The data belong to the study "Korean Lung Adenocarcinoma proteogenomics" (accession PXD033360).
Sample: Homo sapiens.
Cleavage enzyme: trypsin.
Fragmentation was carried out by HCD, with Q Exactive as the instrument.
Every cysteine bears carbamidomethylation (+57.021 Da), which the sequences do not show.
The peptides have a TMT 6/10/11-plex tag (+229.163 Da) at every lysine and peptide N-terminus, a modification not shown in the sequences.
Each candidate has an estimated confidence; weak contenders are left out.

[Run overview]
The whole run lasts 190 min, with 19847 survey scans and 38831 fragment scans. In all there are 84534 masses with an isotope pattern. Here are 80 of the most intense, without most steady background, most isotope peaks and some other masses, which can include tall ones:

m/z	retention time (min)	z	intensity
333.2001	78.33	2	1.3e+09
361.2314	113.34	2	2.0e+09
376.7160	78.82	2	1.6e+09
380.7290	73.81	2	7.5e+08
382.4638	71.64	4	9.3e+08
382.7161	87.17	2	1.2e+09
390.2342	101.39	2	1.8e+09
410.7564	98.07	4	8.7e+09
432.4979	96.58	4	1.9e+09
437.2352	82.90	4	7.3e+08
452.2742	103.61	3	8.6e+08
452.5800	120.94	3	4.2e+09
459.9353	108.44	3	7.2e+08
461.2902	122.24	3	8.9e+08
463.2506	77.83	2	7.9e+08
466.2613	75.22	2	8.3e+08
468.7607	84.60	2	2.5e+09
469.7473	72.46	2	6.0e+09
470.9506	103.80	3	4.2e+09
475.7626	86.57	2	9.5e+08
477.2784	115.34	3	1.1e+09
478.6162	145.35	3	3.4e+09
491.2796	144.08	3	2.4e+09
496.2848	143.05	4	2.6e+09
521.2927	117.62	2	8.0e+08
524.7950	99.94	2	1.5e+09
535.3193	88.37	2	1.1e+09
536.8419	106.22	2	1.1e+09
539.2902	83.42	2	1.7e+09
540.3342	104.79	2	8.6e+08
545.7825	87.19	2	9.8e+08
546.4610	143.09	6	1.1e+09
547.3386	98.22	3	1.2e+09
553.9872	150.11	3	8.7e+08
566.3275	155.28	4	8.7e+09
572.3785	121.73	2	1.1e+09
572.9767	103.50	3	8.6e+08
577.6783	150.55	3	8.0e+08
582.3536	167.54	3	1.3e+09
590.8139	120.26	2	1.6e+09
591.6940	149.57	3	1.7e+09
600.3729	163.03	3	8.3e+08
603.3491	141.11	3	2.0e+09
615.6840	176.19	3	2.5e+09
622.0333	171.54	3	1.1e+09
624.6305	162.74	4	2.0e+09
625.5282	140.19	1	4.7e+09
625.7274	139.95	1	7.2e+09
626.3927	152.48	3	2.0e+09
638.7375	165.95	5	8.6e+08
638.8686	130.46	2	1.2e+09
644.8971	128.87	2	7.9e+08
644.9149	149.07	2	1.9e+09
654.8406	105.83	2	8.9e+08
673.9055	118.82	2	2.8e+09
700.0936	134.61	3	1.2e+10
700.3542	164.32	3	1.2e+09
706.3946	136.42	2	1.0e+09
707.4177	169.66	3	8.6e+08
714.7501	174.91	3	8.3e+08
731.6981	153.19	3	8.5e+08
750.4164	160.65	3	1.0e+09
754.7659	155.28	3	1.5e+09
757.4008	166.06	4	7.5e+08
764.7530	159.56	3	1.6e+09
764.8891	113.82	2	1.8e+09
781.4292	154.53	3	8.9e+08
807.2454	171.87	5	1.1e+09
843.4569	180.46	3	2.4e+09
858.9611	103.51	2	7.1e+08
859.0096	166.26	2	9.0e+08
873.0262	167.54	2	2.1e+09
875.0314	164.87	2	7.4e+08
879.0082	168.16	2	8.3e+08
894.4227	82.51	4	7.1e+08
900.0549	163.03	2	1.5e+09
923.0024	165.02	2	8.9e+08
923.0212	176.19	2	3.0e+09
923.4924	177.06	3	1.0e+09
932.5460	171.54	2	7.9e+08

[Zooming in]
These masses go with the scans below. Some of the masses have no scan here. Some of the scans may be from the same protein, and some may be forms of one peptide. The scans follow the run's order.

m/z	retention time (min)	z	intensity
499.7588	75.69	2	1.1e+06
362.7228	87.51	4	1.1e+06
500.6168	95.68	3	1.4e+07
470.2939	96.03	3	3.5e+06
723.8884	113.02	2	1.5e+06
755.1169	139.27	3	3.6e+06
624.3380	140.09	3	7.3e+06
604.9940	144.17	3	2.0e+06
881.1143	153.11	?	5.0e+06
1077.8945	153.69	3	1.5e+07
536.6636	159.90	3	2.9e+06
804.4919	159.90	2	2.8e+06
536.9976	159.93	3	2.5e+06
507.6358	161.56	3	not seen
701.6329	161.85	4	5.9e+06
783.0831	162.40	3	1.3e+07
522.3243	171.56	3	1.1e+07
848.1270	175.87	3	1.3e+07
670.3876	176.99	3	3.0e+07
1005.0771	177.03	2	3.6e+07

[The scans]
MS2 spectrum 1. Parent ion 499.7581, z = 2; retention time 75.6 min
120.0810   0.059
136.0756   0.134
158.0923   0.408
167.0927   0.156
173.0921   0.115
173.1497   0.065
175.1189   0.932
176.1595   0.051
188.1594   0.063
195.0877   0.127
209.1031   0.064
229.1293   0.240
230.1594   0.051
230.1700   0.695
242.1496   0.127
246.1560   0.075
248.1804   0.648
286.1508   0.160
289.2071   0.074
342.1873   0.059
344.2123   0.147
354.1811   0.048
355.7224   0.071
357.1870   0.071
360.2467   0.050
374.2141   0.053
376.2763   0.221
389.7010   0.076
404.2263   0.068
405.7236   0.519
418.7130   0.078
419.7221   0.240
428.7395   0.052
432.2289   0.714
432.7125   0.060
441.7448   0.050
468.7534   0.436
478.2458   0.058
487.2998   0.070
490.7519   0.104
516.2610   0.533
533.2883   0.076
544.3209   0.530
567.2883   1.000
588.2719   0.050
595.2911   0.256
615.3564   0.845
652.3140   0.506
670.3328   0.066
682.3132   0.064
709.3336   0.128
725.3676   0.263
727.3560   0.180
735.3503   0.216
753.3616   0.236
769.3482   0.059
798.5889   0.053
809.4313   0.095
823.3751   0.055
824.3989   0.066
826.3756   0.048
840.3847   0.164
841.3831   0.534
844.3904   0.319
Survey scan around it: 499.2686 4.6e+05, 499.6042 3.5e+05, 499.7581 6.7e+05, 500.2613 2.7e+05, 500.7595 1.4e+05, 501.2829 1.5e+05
Best hit: SDYGTAR
Confidence in the match: secure
Also possible: -
Matched peaks:
120.0810   0.059 <?>
136.0756   0.134 <imm. Y>
158.0923   0.408 <y1-NH3>
167.0927   0.156 <?>
173.0921   0.115 <?>
173.1497   0.065 <?>
175.1189   0.932 <y1>
176.1595   0.051 <?>
188.1594   0.063 <?>
195.0877   0.127 <?>
209.1031   0.064 <?>
229.1293   0.240 <y2-NH3>
230.1594   0.051 <?>
230.1700   0.695 <tag ion>
242.1496   0.127 <?>
246.1560   0.075 <y2>
248.1804   0.648 <?>
286.1508   0.160 <?>
289.2071   0.074 <a1>
342.1873   0.059 <?>
344.2123   0.147 <?>
354.1811   0.048 <?>
355.7224   0.071 <?>
357.1870   0.071 <?>
360.2467   0.050 <?>
374.2141   0.053 <?>
376.2763   0.221 <?>
389.7010   0.076 <?>
404.2263   0.068 <y4>
405.7236   0.519 <?>
418.7130   0.078 <?>
419.7221   0.240 <?>
428.7395   0.052 <?>
432.2289   0.714 <b2>
432.7125   0.060 <?>
441.7448   0.050 <?>
468.7534   0.436 <?>
478.2458   0.058 <?>
487.2998   0.070 <?>
490.7519   0.104 <p-H2O++>
516.2610   0.533 <?>
533.2883   0.076 <?>
544.3209   0.530 <?>
567.2883   1.000 <y5>
588.2719   0.050 <?>
595.2911   0.256 <b3>
615.3564   0.845 <?>
652.3140   0.506 <b4>
670.3328   0.066 <?>
682.3132   0.064 <y6>
709.3336   0.128 <?>
725.3676   0.263 <a5>
727.3560   0.180 <?>
735.3503   0.216 <b5-H2O>
753.3616   0.236 <b5>
769.3482   0.059 <?>
798.5889   0.053 <?>
809.4313   0.095 <?>
823.3751   0.055 <?>
824.3989   0.066 <b6>
826.3756   0.048 <?>
840.3847   0.164 <?>
841.3831   0.534 <?>
844.3904   0.319 <?>

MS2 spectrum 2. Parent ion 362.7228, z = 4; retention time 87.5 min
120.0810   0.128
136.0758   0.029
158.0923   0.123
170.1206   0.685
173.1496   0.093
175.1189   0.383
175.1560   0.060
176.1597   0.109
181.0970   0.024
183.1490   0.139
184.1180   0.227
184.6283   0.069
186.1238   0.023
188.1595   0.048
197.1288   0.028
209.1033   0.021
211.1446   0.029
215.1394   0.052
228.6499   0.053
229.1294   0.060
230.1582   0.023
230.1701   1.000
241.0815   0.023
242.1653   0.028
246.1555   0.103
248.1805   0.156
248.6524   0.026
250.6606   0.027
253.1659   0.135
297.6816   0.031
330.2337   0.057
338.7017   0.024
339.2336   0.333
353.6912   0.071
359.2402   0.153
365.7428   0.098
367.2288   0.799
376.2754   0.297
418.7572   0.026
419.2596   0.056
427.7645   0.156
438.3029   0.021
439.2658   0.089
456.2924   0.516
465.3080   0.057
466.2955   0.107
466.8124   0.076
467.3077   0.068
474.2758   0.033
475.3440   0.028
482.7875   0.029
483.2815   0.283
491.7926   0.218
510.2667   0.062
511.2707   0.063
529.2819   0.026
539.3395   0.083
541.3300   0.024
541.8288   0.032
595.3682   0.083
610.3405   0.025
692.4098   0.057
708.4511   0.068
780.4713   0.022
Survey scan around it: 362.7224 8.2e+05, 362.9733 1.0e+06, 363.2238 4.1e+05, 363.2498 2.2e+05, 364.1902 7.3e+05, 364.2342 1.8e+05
Best hit: HVQELRPIAR
Confidence in the match: secure
Also possible: -
Matched peaks:
120.0810   0.128 <?>
136.0758   0.029 <?>
158.0923   0.123 <y1-NH3>
170.1206   0.685 <?>
173.1496   0.093 <?>
175.1189   0.383 <y1>
175.1560   0.060 <?>
176.1597   0.109 <?>
181.0970   0.024 <?>
183.1490   0.139 <internal-PI-CO>
184.1180   0.227 <b1++>
184.6283   0.069 <?>
186.1238   0.023 <?>
188.1595   0.048 <?>
197.1288   0.028 <?>
209.1033   0.021 <?>
211.1446   0.029 <internal-PI>
215.1394   0.052 <?>
228.6499   0.053 <y4++>
229.1294   0.060 <y2-NH3>
230.1582   0.023 <?>
230.1701   1.000 <tag ion>
241.0815   0.023 <?>
242.1653   0.028 <?>
246.1555   0.103 <y2>
248.1805   0.156 <?>
248.6524   0.026 <?>
250.6606   0.027 <?>
253.1659   0.135 <?>
297.6816   0.031 <b3++>
330.2337   0.057 <?>
338.7017   0.024 <?>
339.2336   0.333 <a1>
353.6912   0.071 <b4-NH3++>
359.2402   0.153 <y3>
365.7428   0.098 <?>
367.2288   0.799 <b1>
376.2754   0.297 <?>
418.7572   0.026 <y7-H2O++>
419.2596   0.056 <?>
427.7645   0.156 <y7++>
438.3029   0.021 <a2>
439.2658   0.089 <y4-NH3>
456.2924   0.516 <y4>
465.3080   0.057 <?>
466.2955   0.107 <b2>
466.8124   0.076 <?>
467.3077   0.068 <?>
474.2758   0.033 <?>
475.3440   0.028 <?>
482.7875   0.029 <y8-H2O++>
483.2815   0.283 <y8-NH3++>
491.7926   0.218 <y8++>
510.2667   0.062 <?>
511.2707   0.063 <?>
529.2819   0.026 <?>
539.3395   0.083 <?>
541.3300   0.024 <y9++>
541.8288   0.032 <y9++ isotope>
595.3682   0.083 <y5-NH3>
610.3405   0.025 <?>
692.4098   0.057 <?>
708.4511   0.068 <y6-NH3>
780.4713   0.022 <?>

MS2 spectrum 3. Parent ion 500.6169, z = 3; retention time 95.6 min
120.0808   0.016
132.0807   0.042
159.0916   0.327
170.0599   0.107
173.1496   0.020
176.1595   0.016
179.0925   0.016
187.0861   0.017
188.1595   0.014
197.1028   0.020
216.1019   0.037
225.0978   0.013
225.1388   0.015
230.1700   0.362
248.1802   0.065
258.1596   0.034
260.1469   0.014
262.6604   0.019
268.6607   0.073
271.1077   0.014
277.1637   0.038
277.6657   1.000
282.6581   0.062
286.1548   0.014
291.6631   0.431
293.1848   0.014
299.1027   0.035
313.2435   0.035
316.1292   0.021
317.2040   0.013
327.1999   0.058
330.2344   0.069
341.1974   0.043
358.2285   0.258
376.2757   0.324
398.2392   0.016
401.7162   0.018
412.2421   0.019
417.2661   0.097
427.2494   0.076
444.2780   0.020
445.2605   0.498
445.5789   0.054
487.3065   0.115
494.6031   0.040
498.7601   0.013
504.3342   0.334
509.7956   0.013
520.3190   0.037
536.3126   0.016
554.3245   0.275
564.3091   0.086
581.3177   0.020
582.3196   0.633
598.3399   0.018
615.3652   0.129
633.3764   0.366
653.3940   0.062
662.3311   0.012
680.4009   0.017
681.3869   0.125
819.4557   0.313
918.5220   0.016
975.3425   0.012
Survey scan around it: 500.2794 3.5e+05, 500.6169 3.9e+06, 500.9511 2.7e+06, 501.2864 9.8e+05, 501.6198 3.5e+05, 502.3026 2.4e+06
Best hit: QSHVWEQK
Confidence in the match: secure
Also possible: -
Matched peaks:
120.0808   0.016 <?>
132.0807   0.042 <?>
159.0916   0.327 <imm. W>
170.0599   0.107 <?>
173.1496   0.020 <?>
176.1595   0.016 <?>
179.0925   0.016 <?>
187.0861   0.017 <?>
188.1595   0.014 <?>
197.1028   0.020 <internal-SH-CO>
216.1019   0.037 <?>
225.0978   0.013 <internal-SH>
225.1388   0.015 <?>
230.1700   0.362 <tag ion>
248.1802   0.065 <?>
258.1596   0.034 <internal-VW-CO>
260.1469   0.014 <?>
262.6604   0.019 <?>
268.6607   0.073 <?>
271.1077   0.014 <?>
277.1637   0.038 <?>
277.6657   1.000 <?>
282.6581   0.062 <b3-H2O++>
286.1548   0.014 <internal-VW>
291.6631   0.431 <b3++>
293.1848   0.014 <?>
299.1027   0.035 <?>
313.2435   0.035 <?>
316.1292   0.021 <internal-WE>
317.2040   0.013 <?>
327.1999   0.058 <?>
330.2344   0.069 <a1>
341.1974   0.043 <b4++>
358.2285   0.258 <b1>
376.2757   0.324 <y1>
398.2392   0.016 <?>
401.7162   0.018 <y4-NH3++>
412.2421   0.019 <?>
417.2661   0.097 <a2>
427.2494   0.076 <b2-H2O>
444.2780   0.020 <?>
445.2605   0.498 <b2>
445.5789   0.054 <?>
487.3065   0.115 <y2-NH3>
494.6031   0.040 <?>
498.7601   0.013 <b6++>
504.3342   0.334 <y2>
509.7956   0.013 <?>
520.3190   0.037 <?>
536.3126   0.016 <?>
554.3245   0.275 <a3>
564.3091   0.086 <b3-H2O>
581.3177   0.020 <?>
582.3196   0.633 <b3>
598.3399   0.018 <?>
615.3652   0.129 <y3-H2O>
633.3764   0.366 <y3>
653.3940   0.062 <a4>
662.3311   0.012 <?>
680.4009   0.017 <?>
681.3869   0.125 <b4>
819.4557   0.313 <y4>
918.5220   0.016 <y5>
975.3425   0.012 <?>

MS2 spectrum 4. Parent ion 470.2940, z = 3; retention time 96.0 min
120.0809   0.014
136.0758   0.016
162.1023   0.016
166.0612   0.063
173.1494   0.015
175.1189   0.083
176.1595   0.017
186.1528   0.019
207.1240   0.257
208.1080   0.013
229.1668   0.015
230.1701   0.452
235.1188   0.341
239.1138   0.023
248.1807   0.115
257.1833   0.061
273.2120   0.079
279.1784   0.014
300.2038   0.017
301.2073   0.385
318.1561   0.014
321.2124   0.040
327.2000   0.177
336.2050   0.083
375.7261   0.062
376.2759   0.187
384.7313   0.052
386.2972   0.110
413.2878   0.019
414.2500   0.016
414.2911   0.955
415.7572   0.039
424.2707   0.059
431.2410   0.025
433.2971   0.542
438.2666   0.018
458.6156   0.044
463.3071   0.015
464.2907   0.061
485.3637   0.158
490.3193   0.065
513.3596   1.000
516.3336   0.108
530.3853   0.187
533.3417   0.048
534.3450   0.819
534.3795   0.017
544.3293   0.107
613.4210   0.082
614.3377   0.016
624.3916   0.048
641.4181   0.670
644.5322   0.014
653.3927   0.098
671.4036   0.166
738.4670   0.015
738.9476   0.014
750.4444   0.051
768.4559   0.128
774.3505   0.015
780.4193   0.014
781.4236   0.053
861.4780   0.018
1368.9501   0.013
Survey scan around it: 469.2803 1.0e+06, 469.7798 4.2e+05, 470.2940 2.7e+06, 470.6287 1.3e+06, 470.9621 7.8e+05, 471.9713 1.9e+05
Best hit: ALVQPHTGK
Confidence in the match: secure
Also possible: -
Matched peaks:
120.0809   0.014 <?>
136.0758   0.016 <?>
162.1023   0.016 <?>
166.0612   0.063 <?>
173.1494   0.015 <?>
175.1189   0.083 <?>
176.1595   0.017 <?>
186.1528   0.019 <?>
207.1240   0.257 <internal-PH-CO>
208.1080   0.013 <?>
229.1668   0.015 <?>
230.1701   0.452 <tag ion>
235.1188   0.341 <internal-PH>
239.1138   0.023 <internal-HT>
248.1807   0.115 <?>
257.1833   0.061 <?>
273.2120   0.079 <a1>
279.1784   0.014 <?>
300.2038   0.017 <?>
301.2073   0.385 <b1>
318.1561   0.014 <?>
321.2124   0.040 <?>
327.2000   0.177 <y4-H2O++>
336.2050   0.083 <y4++>
375.7261   0.062 <y5-H2O++>
376.2759   0.187 <y1>
384.7313   0.052 <y5++>
386.2972   0.110 <a2>
413.2878   0.019 <?>
414.2500   0.016 <?>
414.2911   0.955 <b2>
415.7572   0.039 <?>
424.2707   0.059 <?>
431.2410   0.025 <?>
433.2971   0.542 <y2>
438.2666   0.018 <b6++>
458.6156   0.044 <?>
463.3071   0.015 <?>
464.2907   0.061 <p-H2O+++>
485.3637   0.158 <a3>
490.3193   0.065 <?>
513.3596   1.000 <b3>
516.3336   0.108 <y3-H2O>
530.3853   0.187 <?>
533.3417   0.048 <?>
534.3450   0.819 <y3>
534.3795   0.017 <?>
544.3293   0.107 <?>
613.4210   0.082 <a4>
614.3377   0.016 <?>
624.3916   0.048 <b4-NH3>
641.4181   0.670 <b4>
644.5322   0.014 <?>
653.3927   0.098 <y4-H2O>
671.4036   0.166 <y4>
738.4670   0.015 <b5>
738.9476   0.014 <?>
750.4444   0.051 <y5-H2O>
768.4559   0.128 <y5>
774.3505   0.015 <?>
780.4193   0.014 <?>
781.4236   0.053 <?>
861.4780   0.018 <?>
1368.9501   0.013 <?>

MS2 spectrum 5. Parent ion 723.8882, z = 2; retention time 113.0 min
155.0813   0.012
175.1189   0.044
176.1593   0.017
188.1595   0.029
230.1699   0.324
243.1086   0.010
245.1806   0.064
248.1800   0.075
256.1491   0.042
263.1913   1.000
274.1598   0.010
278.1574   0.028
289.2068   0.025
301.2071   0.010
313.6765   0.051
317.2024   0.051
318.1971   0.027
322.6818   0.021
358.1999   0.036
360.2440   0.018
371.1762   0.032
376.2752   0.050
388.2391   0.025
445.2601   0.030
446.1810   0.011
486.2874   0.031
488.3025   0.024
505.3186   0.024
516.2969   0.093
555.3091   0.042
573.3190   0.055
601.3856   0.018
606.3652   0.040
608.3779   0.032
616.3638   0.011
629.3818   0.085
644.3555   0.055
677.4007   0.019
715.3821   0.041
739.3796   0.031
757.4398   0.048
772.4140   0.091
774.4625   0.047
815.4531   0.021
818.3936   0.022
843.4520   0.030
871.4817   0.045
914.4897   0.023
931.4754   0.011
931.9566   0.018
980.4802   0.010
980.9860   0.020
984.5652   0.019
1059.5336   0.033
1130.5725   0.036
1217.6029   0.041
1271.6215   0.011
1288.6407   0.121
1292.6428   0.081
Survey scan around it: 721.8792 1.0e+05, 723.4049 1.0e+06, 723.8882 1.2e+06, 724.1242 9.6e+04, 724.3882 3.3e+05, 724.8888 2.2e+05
Best hit: SAGAIQNLCAGR
Confidence in the match: secure
Also possible: -
Matched peaks:
155.0813   0.012 <?>
175.1189   0.044 <y1>
176.1593   0.017 <?>
188.1595   0.029 <?>
230.1699   0.324 <tag ion>
243.1086   0.010 <?>
245.1806   0.064 <?>
248.1800   0.075 <?>
256.1491   0.042 <?>
263.1913   1.000 <?>
274.1598   0.010 <?>
278.1574   0.028 <?>
289.2068   0.025 <a1>
301.2071   0.010 <?>
313.6765   0.051 <?>
317.2024   0.051 <b1>
318.1971   0.027 <?>
322.6818   0.021 <?>
358.1999   0.036 <?>
360.2440   0.018 <a2>
371.1762   0.032 <?>
376.2752   0.050 <?>
388.2391   0.025 <b2>
445.2601   0.030 <b3>
446.1810   0.011 <y4-NH3>
486.2874   0.031 <?>
488.3025   0.024 <a4>
505.3186   0.024 <?>
516.2969   0.093 <b4>
555.3091   0.042 <?>
573.3190   0.055 <?>
601.3856   0.018 <a5>
606.3652   0.040 <?>
608.3779   0.032 <?>
616.3638   0.011 <?>
629.3818   0.085 <b5>
644.3555   0.055 <?>
677.4007   0.019 <?>
715.3821   0.041 <?>
739.3796   0.031 <?>
757.4398   0.048 <b6>
772.4140   0.091 <?>
774.4625   0.047 <?>
815.4531   0.021 <?>
818.3936   0.022 <y7>
843.4520   0.030 <?>
871.4817   0.045 <b7>
914.4897   0.023 <?>
931.4754   0.011 <y8>
931.9566   0.018 <?>
980.4802   0.010 <?>
980.9860   0.020 <?>
984.5652   0.019 <b8>
1059.5336   0.033 <y10>
1130.5725   0.036 <y11>
1217.6029   0.041 <?>
1271.6215   0.011 <?>
1288.6407   0.121 <?>
1292.6428   0.081 <?>

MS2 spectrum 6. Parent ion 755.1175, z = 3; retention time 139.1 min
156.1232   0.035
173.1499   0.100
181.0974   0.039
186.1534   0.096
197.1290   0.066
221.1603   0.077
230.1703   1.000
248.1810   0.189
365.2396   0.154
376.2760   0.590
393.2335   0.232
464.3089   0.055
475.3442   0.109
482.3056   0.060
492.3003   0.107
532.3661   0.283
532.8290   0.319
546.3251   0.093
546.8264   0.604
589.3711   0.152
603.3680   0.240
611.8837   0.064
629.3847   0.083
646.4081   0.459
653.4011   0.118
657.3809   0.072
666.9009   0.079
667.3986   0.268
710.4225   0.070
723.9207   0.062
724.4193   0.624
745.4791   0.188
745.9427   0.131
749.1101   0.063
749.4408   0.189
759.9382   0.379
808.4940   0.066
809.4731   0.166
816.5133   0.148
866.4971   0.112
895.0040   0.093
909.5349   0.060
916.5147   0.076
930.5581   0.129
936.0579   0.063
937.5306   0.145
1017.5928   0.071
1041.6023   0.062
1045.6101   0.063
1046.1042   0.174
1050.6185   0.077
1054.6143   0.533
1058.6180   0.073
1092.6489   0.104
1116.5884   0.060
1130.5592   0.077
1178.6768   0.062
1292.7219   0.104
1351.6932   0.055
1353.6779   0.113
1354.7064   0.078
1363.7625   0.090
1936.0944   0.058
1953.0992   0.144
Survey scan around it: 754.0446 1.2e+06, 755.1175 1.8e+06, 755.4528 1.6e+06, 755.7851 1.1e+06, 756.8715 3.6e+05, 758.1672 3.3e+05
Best hit: YVNKEIQNAVNGVK
Confidence in the match: secure
Also possible: -
Matched peaks:
156.1232   0.035 <?>
173.1499   0.100 <?>
181.0974   0.039 <?>
186.1534   0.096 <?>
197.1290   0.066 <?>
221.1603   0.077 <?>
230.1703   1.000 <tag ion>
248.1810   0.189 <?>
365.2396   0.154 <a1>
376.2760   0.590 <y1>
393.2335   0.232 <b1>
464.3089   0.055 <a2>
475.3442   0.109 <y2>
482.3056   0.060 <b4++>
492.3003   0.107 <b2>
532.3661   0.283 <y3>
532.8290   0.319 <?>
546.3251   0.093 <?>
546.8264   0.604 <b5++>
589.3711   0.152 <?>
603.3680   0.240 <b6++>
611.8837   0.064 <?>
629.3847   0.083 <y4-NH3>
646.4081   0.459 <y4>
653.4011   0.118 <?>
657.3809   0.072 <?>
666.9009   0.079 <?>
667.3986   0.268 <b7++>
710.4225   0.070 <?>
723.9207   0.062 <?>
724.4193   0.624 <b8++>
745.4791   0.188 <y5>
745.9427   0.131 <?>
749.1101   0.063 <p-H2O+++>
749.4408   0.189 <p-NH3+++>
759.9382   0.379 <b9++>
808.4940   0.066 <?>
809.4731   0.166 <b10++>
816.5133   0.148 <y6>
866.4971   0.112 <b11++>
895.0040   0.093 <b12++>
909.5349   0.060 <?>
916.5147   0.076 <?>
930.5581   0.129 <y7>
936.0579   0.063 <y13++>
937.5306   0.145 <?>
1017.5928   0.071 <?>
1041.6023   0.062 <?>
1045.6101   0.063 <?>
1046.1042   0.174 <?>
1050.6185   0.077 <?>
1054.6143   0.533 <?>
1058.6180   0.073 <y8>
1092.6489   0.104 <b5>
1116.5884   0.060 <?>
1130.5592   0.077 <?>
1178.6768   0.062 <?>
1292.7219   0.104 <?>
1351.6932   0.055 <?>
1353.6779   0.113 <?>
1354.7064   0.078 <?>
1363.7625   0.090 <?>
1936.0944   0.058 <?>
1953.0992   0.144 <?>

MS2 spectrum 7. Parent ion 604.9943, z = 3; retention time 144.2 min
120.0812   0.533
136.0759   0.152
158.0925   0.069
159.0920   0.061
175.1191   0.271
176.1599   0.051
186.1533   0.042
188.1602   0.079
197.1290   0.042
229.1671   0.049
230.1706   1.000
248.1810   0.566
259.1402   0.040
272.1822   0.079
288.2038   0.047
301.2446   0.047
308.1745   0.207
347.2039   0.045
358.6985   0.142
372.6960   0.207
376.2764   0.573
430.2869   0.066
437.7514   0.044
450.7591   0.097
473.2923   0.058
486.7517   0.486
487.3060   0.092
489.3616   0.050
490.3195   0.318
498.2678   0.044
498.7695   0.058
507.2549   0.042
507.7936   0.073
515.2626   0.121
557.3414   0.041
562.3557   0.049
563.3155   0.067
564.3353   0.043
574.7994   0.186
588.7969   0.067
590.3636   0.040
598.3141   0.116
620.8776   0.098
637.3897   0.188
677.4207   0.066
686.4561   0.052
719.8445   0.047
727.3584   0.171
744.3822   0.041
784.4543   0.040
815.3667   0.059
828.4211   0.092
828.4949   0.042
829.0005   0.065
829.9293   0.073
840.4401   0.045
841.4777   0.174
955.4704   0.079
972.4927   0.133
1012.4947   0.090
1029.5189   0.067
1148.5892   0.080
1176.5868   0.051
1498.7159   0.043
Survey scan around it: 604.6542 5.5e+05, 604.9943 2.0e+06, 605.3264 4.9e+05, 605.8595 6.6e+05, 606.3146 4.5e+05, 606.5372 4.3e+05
Best hit: NRDELN(deam)GFFNK
Confidence in the match: secure
Also possible: -
Matched peaks:
120.0812   0.533 <imm. F>
136.0759   0.152 <?>
158.0925   0.069 <?>
159.0920   0.061 <?>
175.1191   0.271 <?>
176.1599   0.051 <?>
186.1533   0.042 <?>
188.1602   0.079 <?>
197.1290   0.042 <?>
229.1671   0.049 <?>
230.1706   1.000 <tag ion>
248.1810   0.566 <?>
259.1402   0.040 <?>
272.1822   0.079 <?>
288.2038   0.047 <?>
301.2446   0.047 <?>
308.1745   0.207 <b3++>
347.2039   0.045 <?>
358.6985   0.142 <?>
372.6960   0.207 <b4++>
376.2764   0.573 <y1>
430.2869   0.066 <?>
437.7514   0.044 <?>
450.7591   0.097 <?>
473.2923   0.058 <y2-NH3>
486.7517   0.486 <b6++>
487.3060   0.092 <?>
489.3616   0.050 <?>
490.3195   0.318 <y2>
498.2678   0.044 <?>
498.7695   0.058 <?>
507.2549   0.042 <?>
507.7936   0.073 <?>
515.2626   0.121 <b7++>
557.3414   0.041 <?>
562.3557   0.049 <?>
563.3155   0.067 <?>
564.3353   0.043 <?>
574.7994   0.186 <?>
588.7969   0.067 <b8++>
590.3636   0.040 <?>
598.3141   0.116 <b3-NH3>
620.8776   0.098 <?>
637.3897   0.188 <y3>
677.4207   0.066 <?>
686.4561   0.052 <?>
719.8445   0.047 <?>
727.3584   0.171 <b4-NH3>
744.3822   0.041 <b4>
784.4543   0.040 <y4>
815.3667   0.059 <?>
828.4211   0.092 <?>
828.4949   0.042 <?>
829.0005   0.065 <?>
829.9293   0.073 <?>
840.4401   0.045 <b5-NH3>
841.4777   0.174 <y5>
955.4704   0.079 <b6-NH3>
972.4927   0.133 <b6>
1012.4947   0.090 <b7-NH3>
1029.5189   0.067 <b7>
1148.5892   0.080 <a8>
1176.5868   0.051 <b8>
1498.7159   0.043 <?>

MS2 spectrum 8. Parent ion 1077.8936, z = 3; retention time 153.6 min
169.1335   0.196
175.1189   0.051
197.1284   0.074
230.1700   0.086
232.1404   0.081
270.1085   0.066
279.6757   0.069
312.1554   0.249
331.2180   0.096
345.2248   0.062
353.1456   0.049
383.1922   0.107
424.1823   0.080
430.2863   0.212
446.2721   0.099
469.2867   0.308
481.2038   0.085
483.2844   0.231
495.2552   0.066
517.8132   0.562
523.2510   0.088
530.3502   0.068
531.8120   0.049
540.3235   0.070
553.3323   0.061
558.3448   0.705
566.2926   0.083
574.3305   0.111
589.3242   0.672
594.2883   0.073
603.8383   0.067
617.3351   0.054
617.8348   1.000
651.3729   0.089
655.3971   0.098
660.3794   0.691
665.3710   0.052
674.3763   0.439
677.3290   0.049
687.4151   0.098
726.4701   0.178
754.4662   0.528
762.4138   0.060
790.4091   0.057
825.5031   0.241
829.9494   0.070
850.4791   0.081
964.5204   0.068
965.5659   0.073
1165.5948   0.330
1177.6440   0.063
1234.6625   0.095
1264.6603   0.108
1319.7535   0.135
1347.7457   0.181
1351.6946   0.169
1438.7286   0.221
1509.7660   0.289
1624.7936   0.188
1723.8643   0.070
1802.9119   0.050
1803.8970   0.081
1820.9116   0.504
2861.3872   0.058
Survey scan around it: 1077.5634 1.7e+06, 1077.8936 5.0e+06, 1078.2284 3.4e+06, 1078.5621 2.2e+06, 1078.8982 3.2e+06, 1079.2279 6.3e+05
Best hit: TVQPVAM(ox)GPDGLPVDASSVSNNYIQTLGR
Confidence in the match: secure
Also possible: -
Matched peaks:
169.1335   0.196 <internal-PV-CO>
175.1189   0.051 <y1>
197.1284   0.074 <internal-PV>
230.1700   0.086 <tag ion>
232.1404   0.081 <y2>
270.1085   0.066 <internal-GPD>
279.6757   0.069 <?>
312.1554   0.249 <internal-PVD>
331.2180   0.096 <b1>
345.2248   0.062 <y3>
353.1456   0.049 <?>
383.1922   0.107 <internal-PDGL>
424.1823   0.080 <?>
430.2863   0.212 <b2>
446.2721   0.099 <y4>
469.2867   0.308 <?>
481.2038   0.085 <?>
483.2844   0.231 <?>
495.2552   0.066 <?>
517.8132   0.562 <?>
523.2510   0.088 <?>
530.3502   0.068 <a3>
531.8120   0.049 <?>
540.3235   0.070 <?>
553.3323   0.061 <?>
558.3448   0.705 <b3>
566.2926   0.083 <?>
574.3305   0.111 <y5>
589.3242   0.672 <?>
594.2883   0.073 <?>
603.8383   0.067 <?>
617.3351   0.054 <?>
617.8348   1.000 <?>
651.3729   0.089 <?>
655.3971   0.098 <b4>
660.3794   0.691 <?>
665.3710   0.052 <?>
674.3763   0.439 <?>
677.3290   0.049 <?>
687.4151   0.098 <y6>
726.4701   0.178 <a5>
754.4662   0.528 <b5>
762.4138   0.060 <?>
790.4091   0.057 <?>
825.5031   0.241 <b6>
829.9494   0.070 <?>
850.4791   0.081 <y7>
964.5204   0.068 <y8>
965.5659   0.073 <b8-CH4SO>
1165.5948   0.330 <y10>
1177.6440   0.063 <b10-CH4SO>
1234.6625   0.095 <b11-CH4SO>
1264.6603   0.108 <y11>
1319.7535   0.135 <?>
1347.7457   0.181 <b12-CH4SO>
1351.6946   0.169 <y12>
1438.7286   0.221 <y13>
1509.7660   0.289 <y14>
1624.7936   0.188 <y15>
1723.8643   0.070 <y16>
1802.9119   0.050 <y17-H2O>
1803.8970   0.081 <y17-NH3>
1820.9116   0.504 <y17>
2861.3872   0.058 <?>

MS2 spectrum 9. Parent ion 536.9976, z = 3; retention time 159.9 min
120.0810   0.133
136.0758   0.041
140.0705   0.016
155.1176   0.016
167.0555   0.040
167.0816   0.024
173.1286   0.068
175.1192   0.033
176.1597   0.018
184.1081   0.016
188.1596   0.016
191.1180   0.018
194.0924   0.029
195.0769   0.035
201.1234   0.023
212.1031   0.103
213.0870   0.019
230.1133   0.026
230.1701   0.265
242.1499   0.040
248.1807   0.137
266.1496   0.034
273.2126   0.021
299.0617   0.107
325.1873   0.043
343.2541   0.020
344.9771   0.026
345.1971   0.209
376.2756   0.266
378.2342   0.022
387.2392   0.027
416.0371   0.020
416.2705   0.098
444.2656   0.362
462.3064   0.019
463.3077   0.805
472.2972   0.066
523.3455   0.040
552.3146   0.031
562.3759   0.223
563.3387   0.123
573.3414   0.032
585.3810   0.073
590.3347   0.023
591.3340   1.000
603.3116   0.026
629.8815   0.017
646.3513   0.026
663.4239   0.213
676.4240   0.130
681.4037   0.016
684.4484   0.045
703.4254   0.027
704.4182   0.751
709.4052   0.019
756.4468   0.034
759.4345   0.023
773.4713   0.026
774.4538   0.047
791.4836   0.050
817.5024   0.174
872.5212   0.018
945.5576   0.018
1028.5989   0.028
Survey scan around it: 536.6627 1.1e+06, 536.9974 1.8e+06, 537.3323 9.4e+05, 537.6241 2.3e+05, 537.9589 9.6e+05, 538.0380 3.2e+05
Best hit: DVFIIQTVSK as its M+1 isotope
Confidence in the match: secure
Also possible: -
Matched peaks:
120.0810   0.133 <imm. F>
136.0758   0.041 <?>
140.0705   0.016 <?>
155.1176   0.016 <?>
167.0555   0.040 <?>
167.0816   0.024 <?>
173.1286   0.068 <internal-TV-CO>
175.1192   0.033 <?>
176.1597   0.018 <?>
184.1081   0.016 <?>
188.1596   0.016 <?>
191.1180   0.018 <?>
194.0924   0.029 <?>
195.0769   0.035 <?>
201.1234   0.023 <internal-TV>
212.1031   0.103 <internal-QT-H2O>
213.0870   0.019 <?>
230.1133   0.026 <internal-QT>
230.1701   0.265 <tag ion>
242.1499   0.040 <internal-IQ>
248.1807   0.137 <?>
266.1496   0.034 <?>
273.2126   0.021 <?>
299.0617   0.107 <?>
325.1873   0.043 <?>
343.2541   0.020 <?>
344.9771   0.026 <?>
345.1971   0.209 <b1>
376.2756   0.266 <y1>
378.2342   0.022 <?>
387.2392   0.027 <y5-H2O++>
416.0371   0.020 <?>
416.2705   0.098 <a2>
444.2656   0.362 <b2>
462.3064   0.019 <?>
463.3077   0.805 <y2>
472.2972   0.066 <?>
523.3455   0.040 <?>
552.3146   0.031 <?>
562.3759   0.223 <y3>
563.3387   0.123 <a3>
573.3414   0.032 <?>
585.3810   0.073 <?>
590.3347   0.023 <?>
591.3340   1.000 <b3>
603.3116   0.026 <?>
629.8815   0.017 <?>
646.3513   0.026 <?>
663.4239   0.213 <y4>
676.4240   0.130 <a4>
681.4037   0.016 <?>
684.4484   0.045 <?>
703.4254   0.027 <?>
704.4182   0.751 <b4>
709.4052   0.019 <?>
756.4468   0.034 <?>
759.4345   0.023 <?>
773.4713   0.026 <y5-H2O>
774.4538   0.047 <y5-NH3>
791.4836   0.050 <y5>
817.5024   0.174 <b5>
872.5212   0.018 <?>
945.5576   0.018 <b6>
1028.5989   0.028 <b7-H2O>

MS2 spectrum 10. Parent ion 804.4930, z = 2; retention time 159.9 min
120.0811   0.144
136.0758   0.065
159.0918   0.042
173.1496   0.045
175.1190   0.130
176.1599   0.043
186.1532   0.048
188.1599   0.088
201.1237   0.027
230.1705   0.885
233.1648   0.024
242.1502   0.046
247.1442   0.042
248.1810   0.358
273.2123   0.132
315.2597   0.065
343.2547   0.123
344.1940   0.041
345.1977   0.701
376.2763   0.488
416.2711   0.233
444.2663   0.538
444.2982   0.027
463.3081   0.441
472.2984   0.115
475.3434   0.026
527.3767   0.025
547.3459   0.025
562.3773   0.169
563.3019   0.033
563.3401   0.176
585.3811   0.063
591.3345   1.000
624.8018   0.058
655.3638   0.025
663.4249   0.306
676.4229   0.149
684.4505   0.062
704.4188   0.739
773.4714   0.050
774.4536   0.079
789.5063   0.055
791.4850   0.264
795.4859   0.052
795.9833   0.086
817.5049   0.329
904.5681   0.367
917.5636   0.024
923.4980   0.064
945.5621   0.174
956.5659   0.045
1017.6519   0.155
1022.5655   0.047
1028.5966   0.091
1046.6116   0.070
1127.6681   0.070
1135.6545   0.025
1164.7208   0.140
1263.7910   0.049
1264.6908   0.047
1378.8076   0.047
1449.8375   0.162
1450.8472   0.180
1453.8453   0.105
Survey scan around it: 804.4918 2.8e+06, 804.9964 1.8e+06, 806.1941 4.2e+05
Best hit: DVFIIQTVSK
Confidence in the match: secure
Also possible: -
Matched peaks:
120.0811   0.144 <imm. F>
136.0758   0.065 <?>
159.0918   0.042 <?>
173.1496   0.045 <?>
175.1190   0.130 <?>
176.1599   0.043 <?>
186.1532   0.048 <?>
188.1599   0.088 <?>
201.1237   0.027 <internal-TV>
230.1705   0.885 <tag ion>
233.1648   0.024 <?>
242.1502   0.046 <internal-IQ>
247.1442   0.042 <internal-VF>
248.1810   0.358 <?>
273.2123   0.132 <?>
315.2597   0.065 <?>
343.2547   0.123 <?>
344.1940   0.041 <?>
345.1977   0.701 <b1>
376.2763   0.488 <y1>
416.2711   0.233 <a2>
444.2663   0.538 <b2>
444.2982   0.027 <?>
463.3081   0.441 <y2>
472.2984   0.115 <?>
475.3434   0.026 <?>
527.3767   0.025 <?>
547.3459   0.025 <?>
562.3773   0.169 <y3>
563.3019   0.033 <?>
563.3401   0.176 <a3>
585.3811   0.063 <?>
591.3345   1.000 <b3>
624.8018   0.058 <?>
655.3638   0.025 <?>
663.4249   0.306 <y4>
676.4229   0.149 <a4>
684.4505   0.062 <?>
704.4188   0.739 <b4>
773.4714   0.050 <y5-H2O>
774.4536   0.079 <y5-NH3>
789.5063   0.055 <a5>
791.4850   0.264 <y5>
795.4859   0.052 <p-H2O++>
795.9833   0.086 <p-NH3++>
817.5049   0.329 <b5>
904.5681   0.367 <y6>
917.5636   0.024 <a6>
923.4980   0.064 <?>
945.5621   0.174 <b6>
956.5659   0.045 <?>
1017.6519   0.155 <y7>
1022.5655   0.047 <?>
1028.5966   0.091 <b7-H2O>
1046.6116   0.070 <b7>
1127.6681   0.070 <b8-H2O>
1135.6545   0.025 <?>
1164.7208   0.140 <y8>
1263.7910   0.049 <y9>
1264.6908   0.047 <?>
1378.8076   0.047 <?>
1449.8375   0.162 <?>
1450.8472   0.180 <?>
1453.8453   0.105 <?>

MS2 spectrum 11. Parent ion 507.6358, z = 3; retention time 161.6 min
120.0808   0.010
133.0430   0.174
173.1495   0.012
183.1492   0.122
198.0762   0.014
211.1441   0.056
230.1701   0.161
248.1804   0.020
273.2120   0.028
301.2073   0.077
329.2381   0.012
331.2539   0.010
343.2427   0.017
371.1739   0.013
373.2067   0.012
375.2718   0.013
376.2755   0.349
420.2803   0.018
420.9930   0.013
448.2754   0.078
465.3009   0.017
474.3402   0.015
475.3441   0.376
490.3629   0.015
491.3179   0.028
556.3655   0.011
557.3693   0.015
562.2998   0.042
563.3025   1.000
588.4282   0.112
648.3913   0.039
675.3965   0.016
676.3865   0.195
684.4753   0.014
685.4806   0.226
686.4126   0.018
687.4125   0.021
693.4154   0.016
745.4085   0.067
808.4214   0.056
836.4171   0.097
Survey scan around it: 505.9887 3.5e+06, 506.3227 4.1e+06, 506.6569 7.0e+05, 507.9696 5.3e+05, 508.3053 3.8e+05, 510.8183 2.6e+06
Best hit: AFDICPLVK
Confidence in the match: secure
Also possible: -
Matched peaks:
120.0808   0.010 <imm. F>
133.0430   0.174 <imm. C(cam)>
173.1495   0.012 <?>
183.1492   0.122 <internal-PL-CO>
198.0762   0.014 <?>
211.1441   0.056 <internal-PL>
230.1701   0.161 <tag ion>
248.1804   0.020 <?>
273.2120   0.028 <a1>
301.2073   0.077 <b1>
329.2381   0.012 <?>
331.2539   0.010 <?>
343.2427   0.017 <y4++>
371.1739   0.013 <internal-ICP>
373.2067   0.012 <?>
375.2718   0.013 <?>
376.2755   0.349 <y1>
420.2803   0.018 <a2>
420.9930   0.013 <?>
448.2754   0.078 <b2>
465.3009   0.017 <?>
474.3402   0.015 <?>
475.3441   0.376 <y2>
490.3629   0.015 <?>
491.3179   0.028 <?>
556.3655   0.011 <?>
557.3693   0.015 <?>
562.2998   0.042 <?>
563.3025   1.000 <b3>
588.4282   0.112 <y3>
648.3913   0.039 <a4>
675.3965   0.016 <?>
676.3865   0.195 <b4>
684.4753   0.014 <?>
685.4806   0.226 <y4>
686.4126   0.018 <?>
687.4125   0.021 <?>
693.4154   0.016 <?>
745.4085   0.067 <?>
808.4214   0.056 <a5>
836.4171   0.097 <b5>

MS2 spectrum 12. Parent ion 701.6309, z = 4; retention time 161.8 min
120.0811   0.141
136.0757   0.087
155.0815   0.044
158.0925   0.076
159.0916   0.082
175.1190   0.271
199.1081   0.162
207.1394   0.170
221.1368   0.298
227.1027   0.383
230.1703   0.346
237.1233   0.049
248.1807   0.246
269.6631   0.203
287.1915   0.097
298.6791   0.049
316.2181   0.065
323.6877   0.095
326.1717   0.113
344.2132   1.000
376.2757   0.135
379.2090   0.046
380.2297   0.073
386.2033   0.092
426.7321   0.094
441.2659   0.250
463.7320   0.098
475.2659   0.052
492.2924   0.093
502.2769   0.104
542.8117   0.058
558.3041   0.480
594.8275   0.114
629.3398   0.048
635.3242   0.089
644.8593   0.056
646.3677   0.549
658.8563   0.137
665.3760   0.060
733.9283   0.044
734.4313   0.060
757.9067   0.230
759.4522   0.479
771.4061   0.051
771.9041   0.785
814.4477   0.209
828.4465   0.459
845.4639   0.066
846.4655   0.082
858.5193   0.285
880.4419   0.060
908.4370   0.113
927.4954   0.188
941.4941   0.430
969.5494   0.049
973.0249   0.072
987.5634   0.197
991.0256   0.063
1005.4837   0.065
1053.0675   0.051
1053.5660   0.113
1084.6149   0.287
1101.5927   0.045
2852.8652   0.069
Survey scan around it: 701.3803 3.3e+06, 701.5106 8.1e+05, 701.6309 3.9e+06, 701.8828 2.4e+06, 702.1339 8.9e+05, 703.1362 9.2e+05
Best hit: GGPPPPNWRQPELPEVIAM(ox)LGFR
Confidence in the match: secure
Also possible: -
Matched peaks:
120.0811   0.141 <imm. F>
136.0757   0.087 <?>
155.0815   0.044 <?>
158.0925   0.076 <y1-NH3>
159.0916   0.082 <imm. W>
175.1190   0.271 <y1>
199.1081   0.162 <?>
207.1394   0.170 <?>
221.1368   0.298 <?>
227.1027   0.383 <?>
230.1703   0.346 <tag ion>
237.1233   0.049 <?>
248.1807   0.246 <?>
269.6631   0.203 <?>
287.1915   0.097 <b1>
298.6791   0.049 <?>
316.2181   0.065 <a2>
323.6877   0.095 <?>
326.1717   0.113 <internal-PEV>
344.2132   1.000 <b2>
376.2757   0.135 <?>
379.2090   0.046 <y3>
380.2297   0.073 <?>
386.2033   0.092 <?>
426.7321   0.094 <?>
441.2659   0.250 <b3>
463.7320   0.098 <?>
475.2659   0.052 <y4-NH3>
492.2924   0.093 <y4>
502.2769   0.104 <?>
542.8117   0.058 <?>
558.3041   0.480 <?>
594.8275   0.114 <b9++>
629.3398   0.048 <?>
635.3242   0.089 <?>
644.8593   0.056 <?>
646.3677   0.549 <y6-CH4SO>
658.8563   0.137 <b10++>
665.3760   0.060 <?>
733.9283   0.044 <?>
734.4313   0.060 <?>
757.9067   0.230 <?>
759.4522   0.479 <y7-CH4SO>
771.4061   0.051 <?>
771.9041   0.785 <b12++>
814.4477   0.209 <?>
828.4465   0.459 <b13++>
845.4639   0.066 <?>
846.4655   0.082 <b7>
858.5193   0.285 <y8-CH4SO>
880.4419   0.060 <?>
908.4370   0.113 <?>
927.4954   0.188 <?>
941.4941   0.430 <b15++>
969.5494   0.049 <?>
973.0249   0.072 <?>
987.5634   0.197 <y9-CH4SO>
991.0256   0.063 <b16++>
1005.4837   0.065 <?>
1053.0675   0.051 <?>
1053.5660   0.113 <?>
1084.6149   0.287 <y10-CH4SO>
1101.5927   0.045 <?>
2852.8652   0.069 <?>

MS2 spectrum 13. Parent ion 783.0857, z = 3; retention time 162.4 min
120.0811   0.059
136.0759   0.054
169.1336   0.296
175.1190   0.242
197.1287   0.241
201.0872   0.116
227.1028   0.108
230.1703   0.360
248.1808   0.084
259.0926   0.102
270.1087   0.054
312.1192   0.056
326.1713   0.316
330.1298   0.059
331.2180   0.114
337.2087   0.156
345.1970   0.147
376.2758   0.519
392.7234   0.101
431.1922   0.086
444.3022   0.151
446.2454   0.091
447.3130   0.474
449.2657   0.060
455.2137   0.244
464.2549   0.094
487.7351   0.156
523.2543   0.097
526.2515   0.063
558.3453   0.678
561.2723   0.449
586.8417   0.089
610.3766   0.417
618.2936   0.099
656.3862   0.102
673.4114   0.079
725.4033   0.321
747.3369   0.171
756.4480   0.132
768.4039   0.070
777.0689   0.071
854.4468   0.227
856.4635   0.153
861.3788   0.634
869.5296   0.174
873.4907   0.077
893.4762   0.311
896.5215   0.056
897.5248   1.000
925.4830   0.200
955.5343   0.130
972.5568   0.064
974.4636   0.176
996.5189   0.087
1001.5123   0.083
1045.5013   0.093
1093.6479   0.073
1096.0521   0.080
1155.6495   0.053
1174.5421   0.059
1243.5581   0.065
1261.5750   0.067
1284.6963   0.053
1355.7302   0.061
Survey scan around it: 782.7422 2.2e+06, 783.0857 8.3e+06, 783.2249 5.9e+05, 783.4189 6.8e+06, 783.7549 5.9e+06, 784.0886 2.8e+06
Best hit: TINPELPVEEAAEDYAK
Confidence in the match: secure
Also possible: -
Matched peaks:
120.0811   0.059 <?>
136.0759   0.054 <imm. Y>
169.1336   0.296 <?>
175.1190   0.242 <?>
197.1287   0.241 <?>
201.0872   0.116 <?>
227.1028   0.108 <?>
230.1703   0.360 <tag ion>
248.1808   0.084 <?>
259.0926   0.102 <?>
270.1087   0.054 <?>
312.1192   0.056 <internal-EEA-H2O>
326.1713   0.316 <internal-PVE>
330.1298   0.059 <internal-EEA>
331.2180   0.114 <b1>
337.2087   0.156 <?>
345.1970   0.147 <?>
376.2758   0.519 <y1>
392.7234   0.101 <?>
431.1922   0.086 <?>
444.3022   0.151 <b2>
446.2454   0.091 <?>
447.3130   0.474 <y2>
449.2657   0.060 <?>
455.2137   0.244 <internal-PVEE>
464.2549   0.094 <?>
487.7351   0.156 <?>
523.2543   0.097 <?>
526.2515   0.063 <internal-PVEEA>
558.3453   0.678 <b3>
561.2723   0.449 <?>
586.8417   0.089 <?>
610.3766   0.417 <y3>
618.2936   0.099 <?>
656.3862   0.102 <?>
673.4114   0.079 <?>
725.4033   0.321 <y4>
747.3369   0.171 <?>
756.4480   0.132 <?>
768.4039   0.070 <?>
777.0689   0.071 <?>
854.4468   0.227 <y5>
856.4635   0.153 <?>
861.3788   0.634 <?>
869.5296   0.174 <a6>
873.4907   0.077 <?>
893.4762   0.311 <?>
896.5215   0.056 <?>
897.5248   1.000 <b6>
925.4830   0.200 <y6>
955.5343   0.130 <?>
972.5568   0.064 <?>
974.4636   0.176 <?>
996.5189   0.087 <y7>
1001.5123   0.083 <?>
1045.5013   0.093 <?>
1093.6479   0.073 <b8>
1096.0521   0.080 <?>
1155.6495   0.053 <?>
1174.5421   0.059 <?>
1243.5581   0.065 <?>
1261.5750   0.067 <?>
1284.6963   0.053 <?>
1355.7302   0.061 <?>

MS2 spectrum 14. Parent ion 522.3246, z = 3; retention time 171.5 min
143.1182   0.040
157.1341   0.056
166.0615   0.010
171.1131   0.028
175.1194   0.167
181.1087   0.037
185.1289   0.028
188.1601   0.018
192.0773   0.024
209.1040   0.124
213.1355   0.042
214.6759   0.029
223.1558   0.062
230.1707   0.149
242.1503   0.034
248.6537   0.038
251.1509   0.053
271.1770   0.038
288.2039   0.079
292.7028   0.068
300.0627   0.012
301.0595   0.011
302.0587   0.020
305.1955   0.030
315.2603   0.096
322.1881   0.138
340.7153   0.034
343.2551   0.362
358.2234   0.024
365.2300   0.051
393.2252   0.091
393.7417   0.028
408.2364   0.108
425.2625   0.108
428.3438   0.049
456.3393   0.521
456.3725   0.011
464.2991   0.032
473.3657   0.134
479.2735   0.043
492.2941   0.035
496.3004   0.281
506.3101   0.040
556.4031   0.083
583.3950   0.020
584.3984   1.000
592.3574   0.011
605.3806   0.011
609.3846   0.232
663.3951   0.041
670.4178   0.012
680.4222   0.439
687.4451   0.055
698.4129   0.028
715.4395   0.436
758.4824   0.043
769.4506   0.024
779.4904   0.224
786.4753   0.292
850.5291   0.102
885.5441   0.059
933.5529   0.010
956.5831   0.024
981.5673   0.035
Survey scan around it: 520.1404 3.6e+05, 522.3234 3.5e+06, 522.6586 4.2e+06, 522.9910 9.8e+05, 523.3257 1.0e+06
Best hit: LIQMAVALAHIR
Confidence in the match: secure
Also possible: -
Matched peaks:
143.1182   0.040 <internal-AV-CO>
157.1341   0.056 <internal-AL-CO>
166.0615   0.010 <?>
171.1131   0.028 <internal-AV>
175.1194   0.167 <y1>
181.1087   0.037 <internal-AH-CO>
185.1289   0.028 <internal-AL>
188.1601   0.018 <?>
192.0773   0.024 <?>
209.1040   0.124 <internal-AH>
213.1355   0.042 <y3++>
214.6759   0.029 <?>
223.1558   0.062 <internal-HI-CO>
230.1707   0.149 <tag ion>
242.1503   0.034 <internal-IQ>
248.6537   0.038 <y4++>
251.1509   0.053 <internal-HI>
271.1770   0.038 <y2-NH3>
288.2039   0.079 <y2>
292.7028   0.068 <?>
300.0627   0.012 <?>
301.0595   0.011 <?>
302.0587   0.020 <?>
305.1955   0.030 <y5++>
315.2603   0.096 <a1>
322.1881   0.138 <internal-LAH>
340.7153   0.034 <y6++>
343.2551   0.362 <b1>
358.2234   0.024 <?>
365.2300   0.051 <?>
393.2252   0.091 <internal-ALAH>
393.7417   0.028 <?>
408.2364   0.108 <y3-NH3>
425.2625   0.108 <y3>
428.3438   0.049 <a2>
456.3393   0.521 <b2>
456.3725   0.011 <?>
464.2991   0.032 <?>
473.3657   0.134 <?>
479.2735   0.043 <y4-NH3>
492.2941   0.035 <?>
496.3004   0.281 <y4>
506.3101   0.040 <?>
556.4031   0.083 <a3>
583.3950   0.020 <?>
584.3984   1.000 <b3>
592.3574   0.011 <y5-NH3>
605.3806   0.011 <?>
609.3846   0.232 <y5>
663.3951   0.041 <y6-NH3>
670.4178   0.012 <?>
680.4222   0.439 <y6>
687.4451   0.055 <a4>
698.4129   0.028 <b4-NH3>
715.4395   0.436 <b4>
758.4824   0.043 <a5>
769.4506   0.024 <b5-NH3>
779.4904   0.224 <y7>
786.4753   0.292 <b5>
850.5291   0.102 <y8>
885.5441   0.059 <b6>
933.5529   0.010 <?>
956.5831   0.024 <b7>
981.5673   0.035 <y9>

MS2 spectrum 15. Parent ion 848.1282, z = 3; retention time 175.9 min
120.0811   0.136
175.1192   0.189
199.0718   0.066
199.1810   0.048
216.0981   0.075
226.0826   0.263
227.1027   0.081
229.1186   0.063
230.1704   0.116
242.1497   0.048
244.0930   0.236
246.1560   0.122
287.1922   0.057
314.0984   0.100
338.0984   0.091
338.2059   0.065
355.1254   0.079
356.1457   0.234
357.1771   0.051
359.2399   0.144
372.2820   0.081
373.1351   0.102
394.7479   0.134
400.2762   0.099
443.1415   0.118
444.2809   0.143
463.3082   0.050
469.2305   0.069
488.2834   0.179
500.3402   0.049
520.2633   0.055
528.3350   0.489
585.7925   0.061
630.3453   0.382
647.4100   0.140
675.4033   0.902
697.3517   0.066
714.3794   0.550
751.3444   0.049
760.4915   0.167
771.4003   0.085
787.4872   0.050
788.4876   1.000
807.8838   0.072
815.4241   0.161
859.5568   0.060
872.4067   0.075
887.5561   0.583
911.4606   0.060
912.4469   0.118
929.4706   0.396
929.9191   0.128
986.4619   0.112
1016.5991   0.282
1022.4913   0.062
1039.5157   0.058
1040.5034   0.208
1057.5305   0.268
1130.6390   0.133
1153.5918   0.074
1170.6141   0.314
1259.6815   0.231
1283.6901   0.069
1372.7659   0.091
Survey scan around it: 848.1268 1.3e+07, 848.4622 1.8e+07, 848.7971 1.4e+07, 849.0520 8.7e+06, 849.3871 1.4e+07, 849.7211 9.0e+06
Best hit: GIQFLVENELLQNTPEEIAR
Confidence in the match: secure
Also possible: -
Matched peaks:
120.0811   0.136 <imm. F>
175.1192   0.189 <y1>
199.0718   0.066 <?>
199.1810   0.048 <?>
216.0981   0.075 <internal-NT>
226.0826   0.263 <internal-EN-H2O>
227.1027   0.081 <internal-PE>
229.1186   0.063 <internal-VE>
230.1704   0.116 <tag ion>
242.1497   0.048 <internal-IQ>
244.0930   0.236 <internal-EN>
246.1560   0.122 <y2>
287.1922   0.057 <b1>
314.0984   0.100 <?>
338.0984   0.091 <?>
338.2059   0.065 <?>
355.1254   0.079 <internal-ENE-H2O>
356.1457   0.234 <internal-PEE>
357.1771   0.051 <internal-NEL>
359.2399   0.144 <y3>
372.2820   0.081 <a2>
373.1351   0.102 <internal-ENE>
394.7479   0.134 <?>
400.2762   0.099 <b2>
443.1415   0.118 <?>
444.2809   0.143 <?>
463.3082   0.050 <?>
469.2305   0.069 <internal-PEEI>
488.2834   0.179 <y4>
500.3402   0.049 <a3>
520.2633   0.055 <y9-H2O++>
528.3350   0.489 <b3>
585.7925   0.061 <?>
630.3453   0.382 <?>
647.4100   0.140 <a4>
675.4033   0.902 <b4>
697.3517   0.066 <y6-NH3>
714.3794   0.550 <y6>
751.3444   0.049 <?>
760.4915   0.167 <a5>
771.4003   0.085 <?>
787.4872   0.050 <?>
788.4876   1.000 <b5>
807.8838   0.072 <?>
815.4241   0.161 <y7>
859.5568   0.060 <a6>
872.4067   0.075 <?>
887.5561   0.583 <b6>
911.4606   0.060 <y8-H2O>
912.4469   0.118 <y8-NH3>
929.4706   0.396 <y8>
929.9191   0.128 <?>
986.4619   0.112 <?>
1016.5991   0.282 <b7>
1022.4913   0.062 <?>
1039.5157   0.058 <y9-H2O>
1040.5034   0.208 <y9-NH3>
1057.5305   0.268 <y9>
1130.6390   0.133 <b8>
1153.5918   0.074 <y10-NH3>
1170.6141   0.314 <y10>
1259.6815   0.231 <b9>
1283.6901   0.069 <y11>
1372.7659   0.091 <b10>

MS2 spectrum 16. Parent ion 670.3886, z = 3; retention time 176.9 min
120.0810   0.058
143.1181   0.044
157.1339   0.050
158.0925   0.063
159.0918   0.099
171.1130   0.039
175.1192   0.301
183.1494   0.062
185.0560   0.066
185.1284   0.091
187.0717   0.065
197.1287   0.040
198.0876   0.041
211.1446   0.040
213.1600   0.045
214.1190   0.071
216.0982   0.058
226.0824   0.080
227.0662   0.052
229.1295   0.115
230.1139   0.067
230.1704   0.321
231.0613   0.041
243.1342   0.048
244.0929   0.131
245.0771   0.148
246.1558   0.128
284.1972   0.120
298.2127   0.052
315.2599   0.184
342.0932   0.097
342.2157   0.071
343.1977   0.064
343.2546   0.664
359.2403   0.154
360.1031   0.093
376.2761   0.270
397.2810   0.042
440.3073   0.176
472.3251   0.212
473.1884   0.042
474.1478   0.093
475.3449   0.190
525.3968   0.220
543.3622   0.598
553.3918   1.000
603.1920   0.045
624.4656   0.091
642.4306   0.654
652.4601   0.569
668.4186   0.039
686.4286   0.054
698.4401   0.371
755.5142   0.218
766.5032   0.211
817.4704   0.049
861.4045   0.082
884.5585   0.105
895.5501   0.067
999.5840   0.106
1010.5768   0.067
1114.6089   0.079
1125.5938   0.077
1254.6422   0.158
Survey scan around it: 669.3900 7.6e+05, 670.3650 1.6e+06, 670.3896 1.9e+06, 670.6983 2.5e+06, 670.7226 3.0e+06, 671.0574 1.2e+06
Best hit: LPIVNEDDELVAIIAR
Confidence in the match: secure
Also possible: -
Matched peaks:
120.0810   0.058 <?>
143.1181   0.044 <internal-VA-CO>
157.1339   0.050 <internal-AI-CO>
158.0925   0.063 <y1-NH3>
159.0918   0.099 <?>
171.1130   0.039 <internal-VA>
175.1192   0.301 <y1>
183.1494   0.062 <internal-PI-CO>
185.0560   0.066 <?>
185.1284   0.091 <internal-AI>
187.0717   0.065 <?>
197.1287   0.040 <?>
198.0876   0.041 <?>
211.1446   0.040 <internal-PI>
213.1600   0.045 <internal-IV>
214.1190   0.071 <internal-VN>
216.0982   0.058 <internal-NE-CO>
226.0824   0.080 <internal-NE-H2O>
227.0662   0.052 <internal-ED-H2O>
229.1295   0.115 <y2-NH3>
230.1139   0.067 <?>
230.1704   0.321 <tag ion>
231.0613   0.041 <internal-DD>
243.1342   0.048 <internal-EL>
244.0929   0.131 <internal-NE>
245.0771   0.148 <internal-ED>
246.1558   0.128 <y2>
284.1972   0.120 <internal-LVA>
298.2127   0.052 <internal-AII>
315.2599   0.184 <a1>
342.0932   0.097 <internal-EDD-H2O>
342.2157   0.071 <y3-NH3>
343.1977   0.064 <?>
343.2546   0.664 <b1>
359.2403   0.154 <y3>
360.1031   0.093 <internal-EDD>
376.2761   0.270 <?>
397.2810   0.042 <internal-LVAI>
440.3073   0.176 <b2>
472.3251   0.212 <y4>
473.1884   0.042 <internal-DDEL>
474.1478   0.093 <internal-NEDD>
475.3449   0.190 <?>
525.3968   0.220 <a3>
543.3622   0.598 <y5>
553.3918   1.000 <b3>
603.1920   0.045 <?>
624.4656   0.091 <a4>
642.4306   0.654 <y6>
652.4601   0.569 <b4>
668.4186   0.039 <?>
686.4286   0.054 <?>
698.4401   0.371 <?>
755.5142   0.218 <y7>
766.5032   0.211 <b5>
817.4704   0.049 <?>
861.4045   0.082 <?>
884.5585   0.105 <y8>
895.5501   0.067 <b6>
999.5840   0.106 <y9>
1010.5768   0.067 <b7>
1114.6089   0.079 <y10>
1125.5938   0.077 <b8>
1254.6422   0.158 <b9>

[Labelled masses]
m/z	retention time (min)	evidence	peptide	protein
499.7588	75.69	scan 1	SDYGTAR	CTNND1
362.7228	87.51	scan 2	HVQELRPIAR	SSH3
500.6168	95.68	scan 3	QSHVWEQK	SSH3
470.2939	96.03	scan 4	ALVQPHTGK	PGLS
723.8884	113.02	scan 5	SAGAIQNLCAGR	CTNND1
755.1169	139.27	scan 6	YVNKEIQNAVNGVK	CLU
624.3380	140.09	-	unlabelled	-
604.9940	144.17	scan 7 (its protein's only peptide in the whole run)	NRDELN(deam)GFFNK	TBXAS1 (rests on one peptide)
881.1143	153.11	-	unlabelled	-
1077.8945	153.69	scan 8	TVQPVAM(ox)GPDGLPVDASSVSNNYIQTLGR	CTNND1
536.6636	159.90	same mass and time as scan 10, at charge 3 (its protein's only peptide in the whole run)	DVFIIQTVSK	PRPSAP2 (rests on one peptide)
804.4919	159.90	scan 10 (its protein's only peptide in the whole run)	DVFIIQTVSK	PRPSAP2 (rests on one peptide)
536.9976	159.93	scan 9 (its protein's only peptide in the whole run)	DVFIIQTVSK as its M+1 isotope	PRPSAP2 (rests on one peptide)
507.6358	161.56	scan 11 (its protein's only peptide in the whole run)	AFDICPLVK	C5 (rests on one peptide)
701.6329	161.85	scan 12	GGPPPPNWRQPELPEVIAM(ox)LGFR	CTNND1
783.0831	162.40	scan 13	TINPELPVEEAAEDYAK	PGLS
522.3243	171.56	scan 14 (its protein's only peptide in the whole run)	LIQMAVALAHIR	PDE12 (rests on one peptide)
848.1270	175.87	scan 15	GIQFLVENELLQNTPEEIAR	CYTH2
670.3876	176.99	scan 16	LPIVNEDDELVAIIAR	IMPDH2
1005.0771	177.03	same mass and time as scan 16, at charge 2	LPIVNEDDELVAIIAR	IMPDH2

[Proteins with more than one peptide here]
- Scans 1, 5, 8 and 12: 4 peptides of Catenin delta-1 (CTNND1, O60716). These scans cover residues 152-180, 300-306, 356-378 and 684-695 of its 968 residues.
- Scans 2 and 3: 2 peptides of Protein phosphatase Slingshot homolog 3 (SSH3, Q8TE77). These scans cover residues 442-451 and 472-479 of its 659 residues.
- Scans 4 and 13: 2 peptides of 6-phosphogluconolactonase (PGLS, O95336). These scans cover residues 112-128 and 227-235 of its 258 residues.